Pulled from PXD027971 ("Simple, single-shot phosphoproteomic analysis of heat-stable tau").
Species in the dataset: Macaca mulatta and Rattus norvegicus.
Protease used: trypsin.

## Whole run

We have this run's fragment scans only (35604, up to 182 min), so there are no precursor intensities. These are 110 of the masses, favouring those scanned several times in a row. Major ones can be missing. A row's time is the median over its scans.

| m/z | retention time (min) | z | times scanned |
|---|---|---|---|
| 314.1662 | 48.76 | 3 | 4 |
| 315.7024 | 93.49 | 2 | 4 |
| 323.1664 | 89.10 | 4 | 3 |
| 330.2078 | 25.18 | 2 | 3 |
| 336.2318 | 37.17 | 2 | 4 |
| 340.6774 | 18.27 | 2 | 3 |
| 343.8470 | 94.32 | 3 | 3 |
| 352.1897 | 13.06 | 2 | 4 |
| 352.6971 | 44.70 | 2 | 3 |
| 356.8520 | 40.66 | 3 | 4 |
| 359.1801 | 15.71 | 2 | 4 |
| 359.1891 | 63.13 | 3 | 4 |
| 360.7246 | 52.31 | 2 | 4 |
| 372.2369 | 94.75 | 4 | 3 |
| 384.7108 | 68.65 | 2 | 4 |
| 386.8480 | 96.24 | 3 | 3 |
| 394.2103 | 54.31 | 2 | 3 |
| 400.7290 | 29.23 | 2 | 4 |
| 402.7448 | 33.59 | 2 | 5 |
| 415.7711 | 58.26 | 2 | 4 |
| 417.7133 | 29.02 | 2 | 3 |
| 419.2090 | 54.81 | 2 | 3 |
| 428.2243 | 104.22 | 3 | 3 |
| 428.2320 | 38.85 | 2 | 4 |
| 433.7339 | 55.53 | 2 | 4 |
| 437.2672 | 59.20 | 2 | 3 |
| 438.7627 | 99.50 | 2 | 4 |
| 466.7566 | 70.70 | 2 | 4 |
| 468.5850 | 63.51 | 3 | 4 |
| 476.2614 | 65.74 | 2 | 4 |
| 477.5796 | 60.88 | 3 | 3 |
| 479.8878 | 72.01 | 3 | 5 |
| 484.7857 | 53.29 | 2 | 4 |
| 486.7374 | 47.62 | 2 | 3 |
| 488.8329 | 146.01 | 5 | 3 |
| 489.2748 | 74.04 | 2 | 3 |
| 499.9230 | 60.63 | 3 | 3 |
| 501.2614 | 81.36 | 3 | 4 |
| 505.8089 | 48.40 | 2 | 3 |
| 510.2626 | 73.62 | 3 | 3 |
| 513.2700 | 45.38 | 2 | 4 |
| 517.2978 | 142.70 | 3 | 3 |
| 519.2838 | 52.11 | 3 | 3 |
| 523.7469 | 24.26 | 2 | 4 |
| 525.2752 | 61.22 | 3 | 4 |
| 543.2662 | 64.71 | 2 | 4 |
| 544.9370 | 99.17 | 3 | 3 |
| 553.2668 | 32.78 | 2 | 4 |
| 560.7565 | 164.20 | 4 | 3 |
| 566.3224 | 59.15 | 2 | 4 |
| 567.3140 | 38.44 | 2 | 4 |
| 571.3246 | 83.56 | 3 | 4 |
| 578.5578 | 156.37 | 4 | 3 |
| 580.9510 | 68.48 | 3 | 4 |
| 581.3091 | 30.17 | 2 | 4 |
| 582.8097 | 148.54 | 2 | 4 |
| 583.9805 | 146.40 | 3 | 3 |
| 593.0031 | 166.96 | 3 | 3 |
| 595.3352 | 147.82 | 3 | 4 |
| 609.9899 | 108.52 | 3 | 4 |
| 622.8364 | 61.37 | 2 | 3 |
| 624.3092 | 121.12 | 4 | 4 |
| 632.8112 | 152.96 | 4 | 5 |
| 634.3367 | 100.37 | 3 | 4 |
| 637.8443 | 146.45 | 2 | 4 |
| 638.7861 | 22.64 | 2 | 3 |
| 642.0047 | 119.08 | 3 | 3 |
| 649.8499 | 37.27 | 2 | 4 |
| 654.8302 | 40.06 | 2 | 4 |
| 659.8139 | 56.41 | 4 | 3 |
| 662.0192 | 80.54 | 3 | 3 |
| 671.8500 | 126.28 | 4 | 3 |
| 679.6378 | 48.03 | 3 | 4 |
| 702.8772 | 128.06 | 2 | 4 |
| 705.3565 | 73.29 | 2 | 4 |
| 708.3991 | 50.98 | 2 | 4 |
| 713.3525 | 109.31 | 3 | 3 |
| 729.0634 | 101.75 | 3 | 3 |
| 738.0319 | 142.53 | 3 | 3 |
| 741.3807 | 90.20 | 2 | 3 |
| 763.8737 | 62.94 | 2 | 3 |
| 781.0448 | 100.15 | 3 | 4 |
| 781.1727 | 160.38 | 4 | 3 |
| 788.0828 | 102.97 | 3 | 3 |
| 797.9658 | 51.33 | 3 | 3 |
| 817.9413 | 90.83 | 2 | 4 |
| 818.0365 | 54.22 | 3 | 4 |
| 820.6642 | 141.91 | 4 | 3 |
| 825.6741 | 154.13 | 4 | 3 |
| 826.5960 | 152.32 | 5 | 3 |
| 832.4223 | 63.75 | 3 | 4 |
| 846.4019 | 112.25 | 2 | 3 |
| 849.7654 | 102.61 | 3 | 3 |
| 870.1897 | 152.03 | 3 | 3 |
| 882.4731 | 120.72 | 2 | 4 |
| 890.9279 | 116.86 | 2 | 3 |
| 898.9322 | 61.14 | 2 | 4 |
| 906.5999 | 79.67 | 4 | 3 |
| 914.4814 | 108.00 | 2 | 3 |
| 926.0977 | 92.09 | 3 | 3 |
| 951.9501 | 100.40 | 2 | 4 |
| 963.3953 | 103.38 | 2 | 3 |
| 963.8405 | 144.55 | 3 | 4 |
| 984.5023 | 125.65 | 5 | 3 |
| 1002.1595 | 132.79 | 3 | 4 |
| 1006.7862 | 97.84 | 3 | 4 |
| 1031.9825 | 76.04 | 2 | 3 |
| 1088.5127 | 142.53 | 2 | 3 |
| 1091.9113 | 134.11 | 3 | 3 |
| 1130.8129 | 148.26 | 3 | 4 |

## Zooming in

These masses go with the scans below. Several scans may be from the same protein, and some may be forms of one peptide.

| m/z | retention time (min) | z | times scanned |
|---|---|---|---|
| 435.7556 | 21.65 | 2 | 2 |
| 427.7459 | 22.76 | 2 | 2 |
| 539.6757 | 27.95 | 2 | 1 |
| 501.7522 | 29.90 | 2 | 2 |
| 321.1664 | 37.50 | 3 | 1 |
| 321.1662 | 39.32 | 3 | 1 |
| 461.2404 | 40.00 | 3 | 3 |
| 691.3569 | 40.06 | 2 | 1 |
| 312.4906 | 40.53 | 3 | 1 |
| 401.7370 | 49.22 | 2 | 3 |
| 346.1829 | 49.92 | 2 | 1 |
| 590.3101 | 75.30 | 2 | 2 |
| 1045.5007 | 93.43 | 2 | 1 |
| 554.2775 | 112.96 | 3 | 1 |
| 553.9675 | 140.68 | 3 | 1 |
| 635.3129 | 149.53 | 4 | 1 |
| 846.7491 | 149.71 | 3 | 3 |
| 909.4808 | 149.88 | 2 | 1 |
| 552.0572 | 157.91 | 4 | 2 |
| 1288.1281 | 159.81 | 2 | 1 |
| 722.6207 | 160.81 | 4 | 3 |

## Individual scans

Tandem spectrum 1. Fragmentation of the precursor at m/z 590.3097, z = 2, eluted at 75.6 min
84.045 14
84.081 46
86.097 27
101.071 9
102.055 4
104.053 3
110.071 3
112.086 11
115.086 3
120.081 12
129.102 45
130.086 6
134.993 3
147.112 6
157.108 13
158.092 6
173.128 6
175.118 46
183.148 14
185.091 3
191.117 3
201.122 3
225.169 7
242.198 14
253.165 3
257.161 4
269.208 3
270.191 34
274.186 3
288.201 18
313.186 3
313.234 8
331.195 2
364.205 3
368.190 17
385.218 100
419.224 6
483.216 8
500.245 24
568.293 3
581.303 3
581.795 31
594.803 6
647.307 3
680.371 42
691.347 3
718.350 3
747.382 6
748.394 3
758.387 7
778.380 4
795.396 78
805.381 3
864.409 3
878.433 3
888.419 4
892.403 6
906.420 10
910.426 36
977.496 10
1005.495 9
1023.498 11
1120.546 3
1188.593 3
Peak annotations: 175.118 = y1 +R | 274.186 = y2 +V | 680.371 = y6 | 795.396 = y7 +D | 910.426 = y8 +N(deam) | 1023.498 = y9 +L | 270.191 = b2 +RL | 385.218 = b3 +N(deam) | 500.245 = b4 +D | 647.307 = b5 +F | 718.350 = b6 +A | 805.381 = b7 +S | 906.420 = b8 +T | 1005.495 = b9 +V | 157.108 = y1-H2O | 158.092 = y1-NH3 | 257.161 = y2-NH3 | 253.165 = b2-NH3 | 368.190 = b3-NH3 | 483.216 = b4-NH3 | 888.419 = b8-H2O | 242.198 = a2 | 878.433 = a8 | 977.496 = a9 | 581.303 = precursor-H2O²⁺ | 581.795 = precursor-NH3²⁺ | 173.128 = internal TV-CO | 201.122 = internal TV | 86.097 = L/I immonium | 112.086 = R-NH3 immonium | 120.081 = F immonium
Putative IDs: {"RLN(deam)DFASTVR": "very strong, 99%"}

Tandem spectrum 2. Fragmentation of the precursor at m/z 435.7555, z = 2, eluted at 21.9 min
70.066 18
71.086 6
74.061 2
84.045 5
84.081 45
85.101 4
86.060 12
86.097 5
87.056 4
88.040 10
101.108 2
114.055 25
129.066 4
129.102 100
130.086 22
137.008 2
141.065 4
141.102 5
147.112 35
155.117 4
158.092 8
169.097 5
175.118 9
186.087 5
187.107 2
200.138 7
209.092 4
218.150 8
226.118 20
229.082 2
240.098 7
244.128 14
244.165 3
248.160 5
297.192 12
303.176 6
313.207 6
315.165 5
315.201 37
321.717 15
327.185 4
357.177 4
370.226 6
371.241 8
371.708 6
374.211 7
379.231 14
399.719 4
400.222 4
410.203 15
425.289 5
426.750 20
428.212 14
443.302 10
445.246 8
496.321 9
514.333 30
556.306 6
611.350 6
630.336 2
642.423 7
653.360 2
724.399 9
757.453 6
Peak annotations: 147.112 = y1 +K | 218.150 = y2 +A | 315.201 = y3 +P | 443.302 = y4 +K | 514.333 = y5 +A | 642.423 = y6 +K | 321.717 = y6²⁺ | 757.453 = y7 +D | 379.231 = y7²⁺ | 114.055 = b1 +(ac)-A | 229.082 = b2 +D | 357.177 = b3 +K | 428.212 = b4 +A | 556.306 = b5 +K | 653.360 = b6 +P | 327.185 = b6²⁺ | 724.399 = b7 +A | 129.102 = y1-H2O | 130.086 = y1-NH3 | 200.138 = y2-H2O | 297.192 = y3-H2O | 425.289 = y4-H2O | 313.207 = y6-NH3²⁺ | 370.226 = y7-H2O²⁺ | 410.203 = b4-H2O | 86.060 = a1 | 426.750 = precursor-H2O²⁺ | 141.102 = internal PA-CO | 169.097 = internal PA | 244.128 = internal DK | 315.165 = internal DKA | 70.066 = P immonium | 84.081 = K-NH3 immonium | 88.040 = D immonium | 101.108 = K immonium
Putative IDs: {"(ac)-ADKAKPAK": "very strong, 99%"}

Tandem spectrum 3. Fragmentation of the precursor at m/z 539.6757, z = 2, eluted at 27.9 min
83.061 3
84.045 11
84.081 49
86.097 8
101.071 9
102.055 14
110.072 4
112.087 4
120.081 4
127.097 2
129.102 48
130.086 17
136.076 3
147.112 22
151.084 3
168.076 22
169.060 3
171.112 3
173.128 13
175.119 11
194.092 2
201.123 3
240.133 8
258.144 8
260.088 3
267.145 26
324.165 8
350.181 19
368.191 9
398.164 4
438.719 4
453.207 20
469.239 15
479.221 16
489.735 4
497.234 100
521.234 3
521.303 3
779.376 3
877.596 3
Peak annotations: nothing assigned
Putative IDs: no confident match

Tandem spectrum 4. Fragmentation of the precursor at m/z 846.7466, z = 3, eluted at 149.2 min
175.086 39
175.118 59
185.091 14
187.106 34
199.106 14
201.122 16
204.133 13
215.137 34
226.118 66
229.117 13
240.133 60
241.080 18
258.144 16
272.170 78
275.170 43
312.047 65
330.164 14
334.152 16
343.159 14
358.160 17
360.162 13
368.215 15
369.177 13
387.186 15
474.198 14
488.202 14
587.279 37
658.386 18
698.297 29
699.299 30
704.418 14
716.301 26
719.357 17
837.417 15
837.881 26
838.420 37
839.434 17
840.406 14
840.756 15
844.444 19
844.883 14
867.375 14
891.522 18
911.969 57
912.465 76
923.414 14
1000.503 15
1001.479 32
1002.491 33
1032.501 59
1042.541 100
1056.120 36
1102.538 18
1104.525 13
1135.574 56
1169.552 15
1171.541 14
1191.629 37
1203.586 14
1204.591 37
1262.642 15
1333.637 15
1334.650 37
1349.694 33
Peak annotations: 204.133 = y2 +GK | 275.170 = y3 +A | 891.522 = y8 | 1191.629 = y11 +GEN | 1349.694 = y13 +SA | 911.969 = y17²⁺ | 258.144 = b2 +EK | 387.186 = b3 +E | 716.301 = b6 +DDV | 187.106 = y2-NH3 | 240.133 = b2-H2O | 369.177 = b3-H2O | 185.091 = b3-H2O²⁺ | 698.297 = b6-H2O | 923.414 = b8-H2O | 912.465 = y17²⁺ iso1
Putative IDs: {"EKEDDVPQFTSAGENFDKLIAGK": "strong, 90%"}

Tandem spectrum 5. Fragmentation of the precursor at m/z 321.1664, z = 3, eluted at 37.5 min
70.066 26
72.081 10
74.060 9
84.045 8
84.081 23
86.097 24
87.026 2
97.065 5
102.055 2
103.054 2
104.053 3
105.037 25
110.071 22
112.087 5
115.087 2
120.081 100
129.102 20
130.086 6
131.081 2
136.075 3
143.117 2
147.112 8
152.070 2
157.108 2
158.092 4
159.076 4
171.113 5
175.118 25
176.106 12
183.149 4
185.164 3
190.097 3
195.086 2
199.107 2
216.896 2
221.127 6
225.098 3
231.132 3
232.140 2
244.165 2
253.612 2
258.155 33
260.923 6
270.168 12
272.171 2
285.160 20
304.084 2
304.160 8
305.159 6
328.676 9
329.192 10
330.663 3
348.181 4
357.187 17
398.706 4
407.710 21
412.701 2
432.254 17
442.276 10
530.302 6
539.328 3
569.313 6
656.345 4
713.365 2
Peak annotations: 175.118 = y1 +R | 304.160 = y2 +E | 432.254 = y3 +K | 569.313 = y4 +H | 285.160 = y4²⁺ | 656.345 = y5 +S | 328.676 = y5²⁺ | 713.365 = y6 +G | 357.187 = y6²⁺ | 407.710 = y7²⁺ +T | 157.108 = y1-H2O | 158.092 = y1-NH3 | 348.181 = y6-H2O²⁺ | 398.706 = y7-H2O²⁺ | 221.127 = a2 | 131.081 = internal TG-CO | 159.076 = internal TG | 225.098 = internal SH | 74.060 = T immonium | 84.045 = E-H2O immonium | 84.081 = K-NH3 immonium | 102.055 = E immonium | 110.071 = H immonium | 112.087 = R-NH3 immonium | 120.081 = F immonium
Putative IDs: {"FTGSHKER": "very strong, 99%"}

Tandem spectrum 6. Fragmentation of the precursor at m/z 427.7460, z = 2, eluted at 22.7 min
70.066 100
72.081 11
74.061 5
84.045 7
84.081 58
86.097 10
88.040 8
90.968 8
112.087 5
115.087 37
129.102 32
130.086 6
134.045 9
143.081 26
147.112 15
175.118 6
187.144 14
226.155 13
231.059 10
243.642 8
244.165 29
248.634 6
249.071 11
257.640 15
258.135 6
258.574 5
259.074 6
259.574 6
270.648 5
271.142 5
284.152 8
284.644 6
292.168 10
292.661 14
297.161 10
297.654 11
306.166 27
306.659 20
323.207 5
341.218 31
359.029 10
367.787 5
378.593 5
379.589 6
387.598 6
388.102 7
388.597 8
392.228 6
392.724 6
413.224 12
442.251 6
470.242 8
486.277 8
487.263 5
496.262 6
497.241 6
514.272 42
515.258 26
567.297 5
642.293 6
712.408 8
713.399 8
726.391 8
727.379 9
Peak annotations: 147.112 = y1 +K | 244.165 = y2 +P | 341.218 = y3 +P | 712.408 = y6 +NRT | 392.228 = y7²⁺ +A | 143.081 = b2 +AA | 413.224 = b4 +NR | 514.272 = b5 +T | 257.640 = b5²⁺ | 306.166 = b6²⁺ +P | 129.102 = y1-H2O | 130.086 = y1-NH3 | 226.155 = y2-H2O | 323.207 = y3-H2O | 496.262 = b5-H2O | 497.241 = b5-NH3 | 248.634 = b5-H2O²⁺ | 297.161 = b6-H2O²⁺ | 297.654 = b6-NH3²⁺ | 115.087 = a2 | 486.277 = a5 | 70.066 = P immonium | 74.061 = T immonium | 84.081 = K-NH3 immonium | 112.087 = R-NH3 immonium
Putative IDs: {"AANRTPPK": "very strong, 99%"}

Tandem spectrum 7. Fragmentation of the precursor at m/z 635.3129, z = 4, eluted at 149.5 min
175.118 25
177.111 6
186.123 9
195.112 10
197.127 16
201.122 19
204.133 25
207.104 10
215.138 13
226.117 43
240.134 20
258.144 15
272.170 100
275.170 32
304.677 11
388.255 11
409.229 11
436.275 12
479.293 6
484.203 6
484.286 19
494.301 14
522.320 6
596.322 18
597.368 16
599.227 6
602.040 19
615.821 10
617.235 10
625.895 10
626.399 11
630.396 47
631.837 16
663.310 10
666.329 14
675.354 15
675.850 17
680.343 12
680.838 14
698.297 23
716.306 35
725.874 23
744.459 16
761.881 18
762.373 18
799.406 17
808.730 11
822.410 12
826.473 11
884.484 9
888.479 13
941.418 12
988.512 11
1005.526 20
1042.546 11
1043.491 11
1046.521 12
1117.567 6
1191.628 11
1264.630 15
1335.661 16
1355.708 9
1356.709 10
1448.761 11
Same neutral mass as scan 4, at another charge and at about the same time. The peaks in common include scan 4's b2, b6, y2, y3 and y11.
Peak annotations: 204.133 = y2 +GK | 275.170 = y3 +A | 388.255 = y4 +I | 744.459 = y7 +DKL | 1191.628 = y11 | 596.322 = y11²⁺ | 631.837 = y12²⁺ +A | 675.354 = y13²⁺ +S | 725.874 = y14²⁺ +T | 799.406 = y15²⁺ +F | 258.144 = b2 +EK | 617.235 = b5 +EDD | 716.306 = b6 +V | 941.418 = b8 +PQ | 186.123 = y2-H2O | 240.134 = b2-H2O | 484.203 = b4-H2O | 599.227 = b5-H2O | 698.297 = b6-H2O | 675.850 = y13²⁺ iso1
Putative IDs: {"EKEDDVPQFTSAGENFDKLIAGK": "very strong, 99%"}

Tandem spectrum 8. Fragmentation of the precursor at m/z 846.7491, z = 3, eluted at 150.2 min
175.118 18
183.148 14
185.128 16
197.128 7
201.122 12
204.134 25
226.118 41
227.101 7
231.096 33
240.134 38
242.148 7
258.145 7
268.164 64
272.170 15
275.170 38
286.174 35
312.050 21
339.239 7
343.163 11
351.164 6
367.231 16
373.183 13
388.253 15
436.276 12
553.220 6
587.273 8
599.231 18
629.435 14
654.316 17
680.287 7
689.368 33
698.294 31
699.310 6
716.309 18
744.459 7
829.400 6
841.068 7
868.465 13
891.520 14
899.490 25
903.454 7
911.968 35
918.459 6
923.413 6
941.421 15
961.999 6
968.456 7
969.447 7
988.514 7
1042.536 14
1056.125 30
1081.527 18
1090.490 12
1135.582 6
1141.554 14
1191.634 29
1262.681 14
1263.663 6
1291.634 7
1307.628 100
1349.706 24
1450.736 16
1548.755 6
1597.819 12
The same neutral mass as scan 7, at another charge. Shared peaks include scan 7's b2, b6, b8, y2, y3, y4, y7 and y11.
Peak annotations: 204.134 = y2 +GK | 275.170 = y3 +A | 388.253 = y4 +I | 629.435 = y6 +KL | 744.459 = y7 +D | 891.520 = y8 +F | 1191.634 = y11 +GEN | 1262.681 = y12 +A | 1349.706 = y13 +S | 1450.736 = y14 +T | 1597.819 = y15 +F | 911.968 = y17²⁺ +PQ | 258.145 = b2 +EK | 716.309 = b6 | 941.421 = b8 +PQ | 903.454 = y17-NH3²⁺ | 240.134 = b2-H2O | 599.231 = b5-H2O | 698.294 = b6-H2O | 923.413 = b8-H2O | 841.068 = precursor-NH3³⁺ | 242.148 = internal IAG | 373.183 = internal PQF
Putative IDs: {"EKEDDVPQFTSAGENFDKLIAGK": "very strong, 99%"}

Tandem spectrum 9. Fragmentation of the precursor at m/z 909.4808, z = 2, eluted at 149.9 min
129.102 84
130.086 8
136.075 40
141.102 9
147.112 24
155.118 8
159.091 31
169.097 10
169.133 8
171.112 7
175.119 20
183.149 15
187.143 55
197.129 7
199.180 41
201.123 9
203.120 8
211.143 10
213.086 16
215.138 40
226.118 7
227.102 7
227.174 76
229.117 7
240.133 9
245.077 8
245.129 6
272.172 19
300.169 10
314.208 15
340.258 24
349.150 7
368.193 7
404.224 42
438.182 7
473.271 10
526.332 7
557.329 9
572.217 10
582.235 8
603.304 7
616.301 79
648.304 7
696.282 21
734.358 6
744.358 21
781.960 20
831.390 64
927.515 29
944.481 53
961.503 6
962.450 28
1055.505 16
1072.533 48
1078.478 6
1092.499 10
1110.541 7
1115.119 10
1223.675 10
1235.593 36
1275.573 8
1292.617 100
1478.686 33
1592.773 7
Peak annotations: 175.119 = y1 +R | 404.224 = y4 +AAS | 616.301 = y6 +PD | 744.358 = y7 +Q | 831.390 = y8 +S | 944.481 = y9 +L | 1072.533 = y10 +Q | 1235.593 = y11 +Y | 1292.617 = y12 +G | 1478.686 = y13 +W | 227.174 = b2 +LL | 340.258 = b3 +L | 526.332 = b4 +W | 1055.505 = y10-NH3 | 199.180 = a2 | 201.123 = internal LS | 213.086 = internal PD | 226.118 = internal QP | 272.172 = internal LW-CO | 300.169 = internal LW | 349.150 = internal GYQ | 136.075 = Y immonium | 159.091 = W immonium
Putative IDs: {"LLLWGYQLSQPDAASR": "very strong, 99%"}

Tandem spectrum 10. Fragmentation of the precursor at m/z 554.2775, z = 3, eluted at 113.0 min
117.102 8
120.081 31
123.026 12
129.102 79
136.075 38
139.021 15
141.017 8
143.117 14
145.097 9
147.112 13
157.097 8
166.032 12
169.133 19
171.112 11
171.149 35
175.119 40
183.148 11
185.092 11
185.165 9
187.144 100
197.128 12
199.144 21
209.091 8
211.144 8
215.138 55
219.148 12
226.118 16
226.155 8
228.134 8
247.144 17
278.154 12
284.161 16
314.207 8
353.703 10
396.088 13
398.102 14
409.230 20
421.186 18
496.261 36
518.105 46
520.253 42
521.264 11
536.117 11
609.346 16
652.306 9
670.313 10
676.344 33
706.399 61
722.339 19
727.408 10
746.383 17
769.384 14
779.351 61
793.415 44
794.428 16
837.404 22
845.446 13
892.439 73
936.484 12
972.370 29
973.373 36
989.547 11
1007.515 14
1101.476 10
Peak annotations: nothing assigned
Putative IDs: no reliable match

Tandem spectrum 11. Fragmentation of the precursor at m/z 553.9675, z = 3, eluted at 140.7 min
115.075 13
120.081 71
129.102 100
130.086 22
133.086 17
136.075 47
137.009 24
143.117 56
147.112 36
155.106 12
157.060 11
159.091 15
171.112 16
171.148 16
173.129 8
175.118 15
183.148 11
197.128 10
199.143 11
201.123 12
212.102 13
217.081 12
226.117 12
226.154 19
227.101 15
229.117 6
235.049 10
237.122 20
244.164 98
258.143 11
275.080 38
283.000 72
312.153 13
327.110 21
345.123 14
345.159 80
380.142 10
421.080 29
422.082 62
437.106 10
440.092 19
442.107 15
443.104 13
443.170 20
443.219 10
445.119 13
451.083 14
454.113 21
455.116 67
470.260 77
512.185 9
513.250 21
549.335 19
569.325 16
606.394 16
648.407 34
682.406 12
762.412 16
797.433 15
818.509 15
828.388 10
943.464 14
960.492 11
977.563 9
Peak annotations: 147.112 = y1 +K | 244.164 = y2 +P | 470.260 = y4 +PE | 569.325 = y5 +V | 682.406 = y6 +L | 797.433 = y7 +D | 960.492 = y8 +Y | 171.112 = b2 +GI | 129.102 = y1-H2O | 130.086 = y1-NH3 | 226.154 = y2-H2O | 943.464 = y8-NH3 | 143.117 = a2 | 258.143 = a3 | 380.142 = internal TYD | 136.075 = Y immonium
Putative IDs: {"GIN(deam)TLVTYDLVPEPK": "strong, 85%", "GINTLVTYDLVPEPK picked at isotope +1": "very weak, 5%"}
The extra dalton could be deamidation or an isotope peak.

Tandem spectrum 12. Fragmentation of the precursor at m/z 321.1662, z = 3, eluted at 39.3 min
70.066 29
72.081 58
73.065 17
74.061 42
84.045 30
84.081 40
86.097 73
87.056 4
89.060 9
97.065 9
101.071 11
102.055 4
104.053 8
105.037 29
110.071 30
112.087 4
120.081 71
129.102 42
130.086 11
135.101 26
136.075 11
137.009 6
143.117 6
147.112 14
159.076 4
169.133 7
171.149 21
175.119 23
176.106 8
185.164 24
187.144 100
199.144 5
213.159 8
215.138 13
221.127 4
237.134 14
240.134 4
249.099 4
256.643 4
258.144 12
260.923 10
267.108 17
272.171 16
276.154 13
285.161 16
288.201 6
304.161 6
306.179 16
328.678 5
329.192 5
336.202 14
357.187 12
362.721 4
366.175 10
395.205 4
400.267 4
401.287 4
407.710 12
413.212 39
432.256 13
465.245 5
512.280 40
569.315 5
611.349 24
Same precursor as scan 5, but 2 min later. Recurring here: scan 5's y1, y2, y3, y4, y4²⁺, y5²⁺, y6²⁺ and y7²⁺.
Peak annotations: 175.119 = y1 +R | 304.161 = y2 +E | 432.256 = y3 +K | 569.315 = y4 +H | 285.161 = y4²⁺ | 328.678 = y5²⁺ +S | 357.187 = y6²⁺ +G | 407.710 = y7²⁺ +T | 276.154 = y4-H2O²⁺ | 221.127 = a2 | 74.061 = T immonium | 84.045 = E-H2O immonium | 84.081 = K-NH3 immonium | 102.055 = E immonium | 110.071 = H immonium | 112.087 = R-NH3 immonium | 120.081 = F immonium
Putative IDs: {"FTGSHKER": "very strong, 99%"}

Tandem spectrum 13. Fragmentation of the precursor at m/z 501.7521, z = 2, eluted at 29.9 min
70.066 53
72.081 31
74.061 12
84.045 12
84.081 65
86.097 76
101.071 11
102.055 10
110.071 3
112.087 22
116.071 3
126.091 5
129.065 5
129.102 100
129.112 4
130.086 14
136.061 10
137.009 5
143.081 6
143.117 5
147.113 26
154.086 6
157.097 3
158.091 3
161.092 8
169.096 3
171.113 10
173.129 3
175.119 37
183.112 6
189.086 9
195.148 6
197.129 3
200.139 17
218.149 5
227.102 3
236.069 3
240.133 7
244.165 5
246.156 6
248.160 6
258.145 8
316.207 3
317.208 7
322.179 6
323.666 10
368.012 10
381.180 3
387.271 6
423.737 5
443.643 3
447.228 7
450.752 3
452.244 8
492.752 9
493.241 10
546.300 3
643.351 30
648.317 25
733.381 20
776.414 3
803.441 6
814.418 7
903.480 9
Peak annotations: 175.119 = y1 +R | 246.156 = y2 +A | 447.228 = y4 +NS | 546.300 = y5 +V | 643.351 = y6 +P | 322.179 = y6²⁺ | 814.418 = y8 +GN | 189.086 = b2 +TS | 158.091 = y1-NH3 | 74.061 = a1 | 161.092 = a2 | 493.241 = precursor-NH3²⁺ | 70.066 = P immonium | 72.081 = V immonium | 112.087 = R-NH3 immonium | 129.112 = R immonium
Putative IDs: {"TSGNPVNSAR": "very strong, 99%"}

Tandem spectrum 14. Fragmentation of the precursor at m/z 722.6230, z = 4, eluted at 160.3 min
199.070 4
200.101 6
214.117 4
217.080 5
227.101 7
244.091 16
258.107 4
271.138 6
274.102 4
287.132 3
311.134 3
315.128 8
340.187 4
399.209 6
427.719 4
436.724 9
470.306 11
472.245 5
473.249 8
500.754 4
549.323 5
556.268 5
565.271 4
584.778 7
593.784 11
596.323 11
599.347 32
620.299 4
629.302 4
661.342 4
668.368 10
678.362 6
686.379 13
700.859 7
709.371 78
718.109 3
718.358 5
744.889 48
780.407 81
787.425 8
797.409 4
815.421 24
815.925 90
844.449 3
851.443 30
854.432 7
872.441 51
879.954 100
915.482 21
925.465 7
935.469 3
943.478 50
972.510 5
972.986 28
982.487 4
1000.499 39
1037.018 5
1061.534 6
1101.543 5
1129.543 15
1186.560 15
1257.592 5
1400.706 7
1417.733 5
Peak annotations: 549.323 = y4 | 678.362 = y5 +E | 596.323 = y10²⁺ | 1417.733 = y12 +PE | 709.371 = y12²⁺ | 473.249 = y12³⁺ | 744.889 = y13²⁺ +A | 780.407 = y14²⁺ +A | 815.925 = y15²⁺ +A | 851.443 = y16²⁺ +A | 879.954 = y17²⁺ +G | 972.986 = y19²⁺ +GE | 1037.018 = y21²⁺ +GA | 1101.543 = y22²⁺ +E | 470.306 = b4 | 599.347 = b5 +E | 686.379 = b6 +S | 815.421 = b7 +E | 872.441 = b8 +G | 436.724 = b8²⁺ | 943.478 = b9 +A | 472.245 = b9²⁺ | 1000.499 = b10 +G | 500.754 = b10²⁺ | 1129.543 = b11 +E | 565.271 = b11²⁺ | 1186.560 = b12 +G | 593.784 = b12²⁺ | 1257.592 = b13 +A | 629.302 = b13²⁺ | 661.342 = y5-NH3 | 1061.534 = y9-NH3 | 1400.706 = y12-NH3 | 700.859 = y12-NH3²⁺ | 935.469 = y18-H2O²⁺ | 668.368 = b6-H2O | 797.409 = b7-H2O | 399.209 = b7-H2O²⁺ | 854.432 = b8-H2O | 427.719 = b8-H2O²⁺ | 925.465 = b9-H2O | 982.487 = b10-H2O | 556.268 = b11-H2O²⁺ | 584.778 = b12-H2O²⁺ | 620.299 = b13-H2O²⁺ | 787.425 = a7 | 844.449 = a8 | 915.482 = a9 | 972.510 = a10 | 718.109 = precursor-H2O⁴⁺ | 718.358 = precursor-NH3⁴⁺ | 199.070 = internal ES-H2O | 200.101 = internal GAA | 214.117 = internal AAA | 217.080 = internal ES | 227.101 = internal PE | 244.091 = internal GEG | 258.107 = internal EGA | 271.138 = internal GAAA | 274.102 = internal SEG | 315.128 = internal EGAG | 340.187 = internal PEL
Putative IDs: {"RLSLESEGAGEGAAAAPELSALEEAFRR": "strong, 90%"}

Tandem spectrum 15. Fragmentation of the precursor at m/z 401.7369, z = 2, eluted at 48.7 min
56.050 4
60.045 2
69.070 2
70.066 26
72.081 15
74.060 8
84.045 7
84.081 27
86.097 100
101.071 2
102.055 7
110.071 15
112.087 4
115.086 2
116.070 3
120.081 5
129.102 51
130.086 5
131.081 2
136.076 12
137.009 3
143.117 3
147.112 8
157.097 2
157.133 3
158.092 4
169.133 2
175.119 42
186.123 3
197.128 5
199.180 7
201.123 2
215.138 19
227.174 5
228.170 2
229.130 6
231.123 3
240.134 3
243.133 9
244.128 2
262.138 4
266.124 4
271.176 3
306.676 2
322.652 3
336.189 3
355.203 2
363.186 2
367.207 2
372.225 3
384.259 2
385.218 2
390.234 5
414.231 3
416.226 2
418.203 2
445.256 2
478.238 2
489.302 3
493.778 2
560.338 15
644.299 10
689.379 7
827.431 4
Peak annotations: 147.112 = y1 +K | 262.138 = y2 +D | 390.234 = y3 +K | 489.302 = y4 +V | 560.338 = y5 +A | 689.379 = y6 +E | 243.133 = b2 +LE | 129.102 = y1-H2O | 130.086 = y1-NH3 | 244.128 = y2-H2O | 372.225 = y3-H2O | 336.189 = y6-H2O²⁺ | 215.138 = a2 | 414.231 = internal AVKD | 72.081 = V immonium | 84.045 = E-H2O immonium | 84.081 = K-NH3 immonium | 86.097 = L/I immonium | 102.055 = E immonium
Putative IDs: {"LEAVKDK": "very strong, 99%"}

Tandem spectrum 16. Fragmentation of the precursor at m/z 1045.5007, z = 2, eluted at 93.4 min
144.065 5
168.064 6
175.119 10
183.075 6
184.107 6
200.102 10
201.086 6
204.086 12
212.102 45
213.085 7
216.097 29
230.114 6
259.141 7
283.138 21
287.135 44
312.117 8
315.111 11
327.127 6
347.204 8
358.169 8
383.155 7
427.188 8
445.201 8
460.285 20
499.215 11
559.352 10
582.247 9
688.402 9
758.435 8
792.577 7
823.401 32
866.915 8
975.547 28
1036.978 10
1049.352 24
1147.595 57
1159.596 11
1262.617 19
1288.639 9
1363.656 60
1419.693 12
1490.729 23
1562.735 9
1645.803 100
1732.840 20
Peak annotations: 175.119 = y1 +R | 347.204 = y3 +AT | 460.285 = y4 +L | 559.352 = y5 +V | 688.402 = y6 +E | 975.547 = y9 +SSL | 1147.595 = y11 +GD | 1262.617 = y12 +N(deam) | 1363.656 = y13 +T | 1645.803 = y16 +PGQ | 823.401 = y16²⁺ | 1732.840 = y17 +S | 866.915 = y17²⁺ | 216.097 = b2 +SQ | 287.135 = b3 +A | 358.169 = b4 +A | 445.201 = b5 +S | 427.188 = b5-H2O | 582.247 = b7-NH3 | 259.141 = a3 | 1036.978 = precursor-NH3²⁺ | 200.102 = internal QA | 212.102 = internal QT-H2O | 230.114 = internal QT | 283.138 = internal PGQ | 499.215 = internal PGQTN(deam)
Putative IDs: {"SQAASPGQTN(deam)GDSSLEVLATR": "very strong, 99%"}

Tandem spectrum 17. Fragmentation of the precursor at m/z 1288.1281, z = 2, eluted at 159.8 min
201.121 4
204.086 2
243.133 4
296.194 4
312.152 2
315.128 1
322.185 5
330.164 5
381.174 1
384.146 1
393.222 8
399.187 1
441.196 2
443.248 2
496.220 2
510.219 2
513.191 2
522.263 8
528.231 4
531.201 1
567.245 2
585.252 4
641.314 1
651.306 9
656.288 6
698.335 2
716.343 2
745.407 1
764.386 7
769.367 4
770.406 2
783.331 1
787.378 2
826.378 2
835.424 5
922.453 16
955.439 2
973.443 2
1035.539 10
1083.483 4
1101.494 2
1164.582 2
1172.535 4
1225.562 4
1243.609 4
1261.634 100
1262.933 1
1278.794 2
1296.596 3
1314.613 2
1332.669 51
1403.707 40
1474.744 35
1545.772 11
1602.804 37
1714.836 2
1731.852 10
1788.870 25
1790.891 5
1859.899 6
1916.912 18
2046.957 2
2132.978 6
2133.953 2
Peak annotations: 322.185 = y2 +FR | 393.222 = y3 +A | 522.263 = y4 +E | 651.306 = y5 +E | 764.386 = y6 +L | 835.424 = y7 +A | 922.453 = y8 +S | 1035.539 = y9 +L | 1164.582 = y10 +E | 1261.634 = y11 +P | 1332.669 = y12 +A | 1403.707 = y13 +A | 1474.744 = y14 +A | 1545.772 = y15 +A | 1602.804 = y16 +G | 1731.852 = y17 +E | 1788.870 = y18 +G | 1859.899 = y19 +A | 1916.912 = y20 +G | 2132.978 = y22 +SE | 201.121 = b2 +LS | 443.248 = b4 +LE | 716.343 = b7 +SEG | 787.378 = b8 +A | 973.443 = b10 +GE | 1101.494 = b12 +GA | 1172.535 = b13 +A | 1314.613 = b15 +AA | 1243.609 = y11-H2O | 296.194 = b3-H2O | 641.314 = b6-H2O | 698.335 = b7-H2O | 769.367 = b8-H2O | 955.439 = b10-H2O | 1083.483 = b12-H2O | 1225.562 = b14-H2O | 1296.596 = b15-H2O | 243.133 = internal LE | 312.152 = internal SLE-H2O | 315.128 = internal EGAG | 330.164 = internal SLE
Putative IDs: {"LSLESEGAGEGAAAAPELSALEEAFR": "very strong, 99%"}

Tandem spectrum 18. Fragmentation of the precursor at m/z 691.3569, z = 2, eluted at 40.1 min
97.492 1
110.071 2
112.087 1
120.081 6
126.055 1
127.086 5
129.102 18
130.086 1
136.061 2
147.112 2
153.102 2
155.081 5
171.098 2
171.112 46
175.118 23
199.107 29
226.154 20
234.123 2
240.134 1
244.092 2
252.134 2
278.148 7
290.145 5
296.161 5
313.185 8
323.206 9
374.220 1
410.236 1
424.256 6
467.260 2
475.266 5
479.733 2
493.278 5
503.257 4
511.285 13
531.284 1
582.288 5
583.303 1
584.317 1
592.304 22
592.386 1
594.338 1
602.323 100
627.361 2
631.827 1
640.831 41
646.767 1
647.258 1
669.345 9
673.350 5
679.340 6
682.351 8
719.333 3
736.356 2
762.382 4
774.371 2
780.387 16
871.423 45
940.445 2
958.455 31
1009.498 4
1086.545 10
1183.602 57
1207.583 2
Peak annotations: 175.118 = y1 +R | 290.145 = y2 +D | 602.323 = y5 +PSK | 774.371 = y7 +GD | 871.423 = y8 +P | 958.455 = y9 +S | 479.733 = y9²⁺ | 1086.545 = y10 +K | 1183.602 = y11 +P | 592.304 = y11²⁺ | 640.831 = y12²⁺ +P | 199.107 = b2 +TP | 296.161 = b3 +P | 424.256 = b4 +K | 511.285 = b5 +S | 780.387 = b8 +PGD | 1207.583 = b12 | 584.317 = y5-H2O | 940.445 = y9-H2O | 583.303 = y11-H2O²⁺ | 631.827 = y12-H2O²⁺ | 278.148 = b3-H2O | 493.278 = b5-H2O | 762.382 = b8-H2O | 171.112 = a2 | 682.351 = precursor-H2O²⁺ | 127.086 = internal PG-CO | 155.081 = internal PG | 226.154 = internal PK | 313.185 = internal PKS | 323.206 = internal PPK | 410.236 = internal PPKS | 467.260 = internal PKSPG | 582.288 = internal PKSPGD | 112.087 = R-NH3 immonium
Putative IDs: {"TPPKSPGDPSKDR": "very strong, 99%"}

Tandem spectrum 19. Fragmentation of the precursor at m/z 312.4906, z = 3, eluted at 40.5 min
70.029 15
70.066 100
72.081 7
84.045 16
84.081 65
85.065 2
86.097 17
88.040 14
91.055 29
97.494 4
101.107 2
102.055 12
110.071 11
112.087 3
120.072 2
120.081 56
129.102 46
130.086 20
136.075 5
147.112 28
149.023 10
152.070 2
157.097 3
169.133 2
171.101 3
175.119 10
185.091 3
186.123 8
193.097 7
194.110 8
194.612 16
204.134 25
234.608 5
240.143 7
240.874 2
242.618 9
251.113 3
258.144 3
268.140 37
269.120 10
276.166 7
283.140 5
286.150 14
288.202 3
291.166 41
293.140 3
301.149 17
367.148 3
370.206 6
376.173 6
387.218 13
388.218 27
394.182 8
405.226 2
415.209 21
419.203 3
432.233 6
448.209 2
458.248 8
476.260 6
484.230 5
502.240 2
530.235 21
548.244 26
Peak annotations: 147.112 = y1 +K | 204.134 = y2 +G | 291.166 = y3 +S | 388.218 = y4 +P | 194.612 = y4²⁺ | 286.150 = b2 +ER | 548.244 = b4 +FD | 129.102 = y1-H2O | 130.086 = y1-NH3 | 186.123 = y2-H2O | 370.206 = y4-H2O | 268.140 = b2-H2O | 269.120 = b2-NH3 | 415.209 = b3-H2O | 530.235 = b4-H2O | 102.055 = a1 | 405.226 = a3 | 157.097 = internal PS-CO | 185.091 = internal PS | 419.203 = internal RFD | 70.066 = P immonium | 84.045 = E-H2O immonium | 84.081 = K-NH3 immonium | 88.040 = D immonium | 101.107 = K immonium | 112.087 = R-NH3 immonium | 120.081 = F immonium
Putative IDs: {"ERFDPSGK": "very strong, 99%"}

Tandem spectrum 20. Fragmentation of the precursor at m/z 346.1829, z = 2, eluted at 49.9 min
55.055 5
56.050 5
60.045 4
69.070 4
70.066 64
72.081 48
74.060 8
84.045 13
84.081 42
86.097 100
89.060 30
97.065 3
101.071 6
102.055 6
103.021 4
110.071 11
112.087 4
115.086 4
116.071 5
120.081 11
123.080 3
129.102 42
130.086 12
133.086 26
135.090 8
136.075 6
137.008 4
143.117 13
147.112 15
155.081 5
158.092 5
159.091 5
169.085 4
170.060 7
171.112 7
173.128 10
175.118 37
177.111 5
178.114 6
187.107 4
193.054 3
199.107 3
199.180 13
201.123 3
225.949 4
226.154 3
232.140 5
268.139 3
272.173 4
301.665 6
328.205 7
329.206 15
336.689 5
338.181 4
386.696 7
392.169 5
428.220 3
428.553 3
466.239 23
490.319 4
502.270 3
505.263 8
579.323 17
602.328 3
Peak annotations: nothing assigned
Putative IDs: unidentified

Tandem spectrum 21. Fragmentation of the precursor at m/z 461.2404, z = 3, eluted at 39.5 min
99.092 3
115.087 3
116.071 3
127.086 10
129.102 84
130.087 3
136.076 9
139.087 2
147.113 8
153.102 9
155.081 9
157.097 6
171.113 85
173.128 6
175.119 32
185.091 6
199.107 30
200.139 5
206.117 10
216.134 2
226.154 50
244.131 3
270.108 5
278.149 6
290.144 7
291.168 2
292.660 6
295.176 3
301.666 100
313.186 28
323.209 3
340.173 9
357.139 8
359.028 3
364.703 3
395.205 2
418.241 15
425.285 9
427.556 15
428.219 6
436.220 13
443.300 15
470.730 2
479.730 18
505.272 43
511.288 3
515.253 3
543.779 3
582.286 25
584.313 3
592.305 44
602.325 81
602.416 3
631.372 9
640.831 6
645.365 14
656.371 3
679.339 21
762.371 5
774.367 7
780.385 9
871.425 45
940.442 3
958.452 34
Same neutral mass as scan 18, in a different charge state. Recurring here: scan 18's y2, y5, y7, y8, y9, y9²⁺, y11²⁺ and y12²⁺.
Peak annotations: 175.119 = y1 +R | 290.144 = y2 +D | 418.241 = y3 +K | 505.272 = y4 +S | 602.325 = y5 +P | 301.666 = y5²⁺ | 774.367 = y7 +GD | 871.425 = y8 +P | 436.220 = y8²⁺ | 958.452 = y9 +S | 479.730 = y9²⁺ | 543.779 = y10²⁺ +K | 592.305 = y11²⁺ +P | 395.205 = y11³⁺ | 640.831 = y12²⁺ +P | 427.556 = y12³⁺ | 199.107 = b2 +TP | 511.288 = b5 +PKS | 780.385 = b8 +PGD | 584.313 = y5-H2O | 292.660 = y5-H2O²⁺ | 940.442 = y9-H2O | 470.730 = y9-H2O²⁺ | 278.149 = b3-H2O | 762.371 = b8-H2O | 171.113 = a2 | 127.086 = internal PG-CO | 155.081 = internal PG | 157.097 = internal SP-CO | 185.091 = internal SP | 216.134 = internal KS | 226.154 = internal PK | 244.131 = internal KD | 270.108 = internal PGD | 295.176 = internal PKS-H2O | 313.186 = internal PKS | 323.209 = internal PPK | 357.139 = internal SPGD | 582.286 = internal PKSPGD
Putative IDs: {"TPPKSPGDPSKDR": "very strong, 99%"}

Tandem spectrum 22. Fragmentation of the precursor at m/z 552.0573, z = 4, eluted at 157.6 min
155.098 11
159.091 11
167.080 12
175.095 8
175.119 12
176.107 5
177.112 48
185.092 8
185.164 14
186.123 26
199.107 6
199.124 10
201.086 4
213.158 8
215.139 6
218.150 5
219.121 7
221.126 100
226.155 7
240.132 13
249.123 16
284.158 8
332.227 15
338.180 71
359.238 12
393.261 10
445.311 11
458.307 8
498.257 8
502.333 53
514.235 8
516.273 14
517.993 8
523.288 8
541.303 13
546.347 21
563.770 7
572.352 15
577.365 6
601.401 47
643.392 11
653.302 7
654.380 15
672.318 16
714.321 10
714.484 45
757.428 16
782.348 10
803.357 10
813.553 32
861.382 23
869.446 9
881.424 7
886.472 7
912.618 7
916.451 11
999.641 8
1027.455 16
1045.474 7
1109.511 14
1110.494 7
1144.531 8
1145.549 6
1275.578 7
Peak annotations: 332.227 = y3 +GKK | 445.311 = y4 +L | 502.333 = y5 +G | 601.401 = y6 +V | 714.484 = y7 +L | 813.553 = y8 +V | 912.618 = y9 +V | 249.123 = b2 +TF | 1275.578 = b11-H2O | 221.126 = a2 | 284.158 = internal PSV
Putative IDs: {"TFYGLHQDFPSVVLVGLGKK": "very strong, 99%"}

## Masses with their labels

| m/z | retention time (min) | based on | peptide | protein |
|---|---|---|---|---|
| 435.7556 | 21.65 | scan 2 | (ac)-ADKAKPAK | TPPP |
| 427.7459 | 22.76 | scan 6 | AANRTPPK | TPPP |
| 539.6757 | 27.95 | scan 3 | unlabelled | - |
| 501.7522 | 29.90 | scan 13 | TSGNPVNSAR | CLASP2 |
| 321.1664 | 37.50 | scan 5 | FTGSHKER | TPPP |
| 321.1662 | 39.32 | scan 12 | FTGSHKER | TPPP |
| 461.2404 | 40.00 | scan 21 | TPPKSPGDPSKDR | TPPP |
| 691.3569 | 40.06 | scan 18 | TPPKSPGDPSKDR | TPPP |
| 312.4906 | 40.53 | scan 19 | ERFDPSGK | TPPP |
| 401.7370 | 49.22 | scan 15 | LEAVKDK | COX5A |
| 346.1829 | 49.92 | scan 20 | unlabelled | - |
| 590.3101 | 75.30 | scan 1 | RLN(deam)DFASTVR | COX5A |
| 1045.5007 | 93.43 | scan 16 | SQAASPGQTN(deam)GDSSLEVLATR | PDLIM2 |
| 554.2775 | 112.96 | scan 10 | unlabelled | - |
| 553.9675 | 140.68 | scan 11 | GIN(deam)TLVTYDLVPEPK | COX5A |
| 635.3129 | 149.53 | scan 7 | EKEDDVPQFTSAGENFDKLIAGK | LAP3 |
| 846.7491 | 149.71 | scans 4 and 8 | EKEDDVPQFTSAGENFDKLIAGK | LAP3 |
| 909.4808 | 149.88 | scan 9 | LLLWGYQLSQPDAASR | ZSCAN18 |
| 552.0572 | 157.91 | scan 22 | TFYGLHQDFPSVVLVGLGKK | LAP3 |
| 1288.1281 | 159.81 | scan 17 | LSLESEGAGEGAAAAPELSALEEAFR | TPPP |
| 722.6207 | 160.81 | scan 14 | RLSLESEGAGEGAAAAPELSALEEAFRR | TPPP |

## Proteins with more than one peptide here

- Scans 1, 11 and 15: 3 peptides of Cytochrome c oxidase subunit 5A, mitochondrial (COX5A, Q53CF8). These scans cover residues 73-87, 98-107 and 109-115 of its 150 residues.
- Scans 2, 5, 6, 12, 14, 17, 18, 19 and 21: 7 peptides of Tubulin polymerization-promoting protein (TPPP, F6YD17). These scans cover residues 2-26, 30-57 and 172-185 of its 219 residues.
- Scans 4, 7, 8 and 22: 2 peptides of Cytosol aminopeptidase (LAP3, F6TQJ2). These scans cover residues 44-66 and 85-104 of its 519 residues.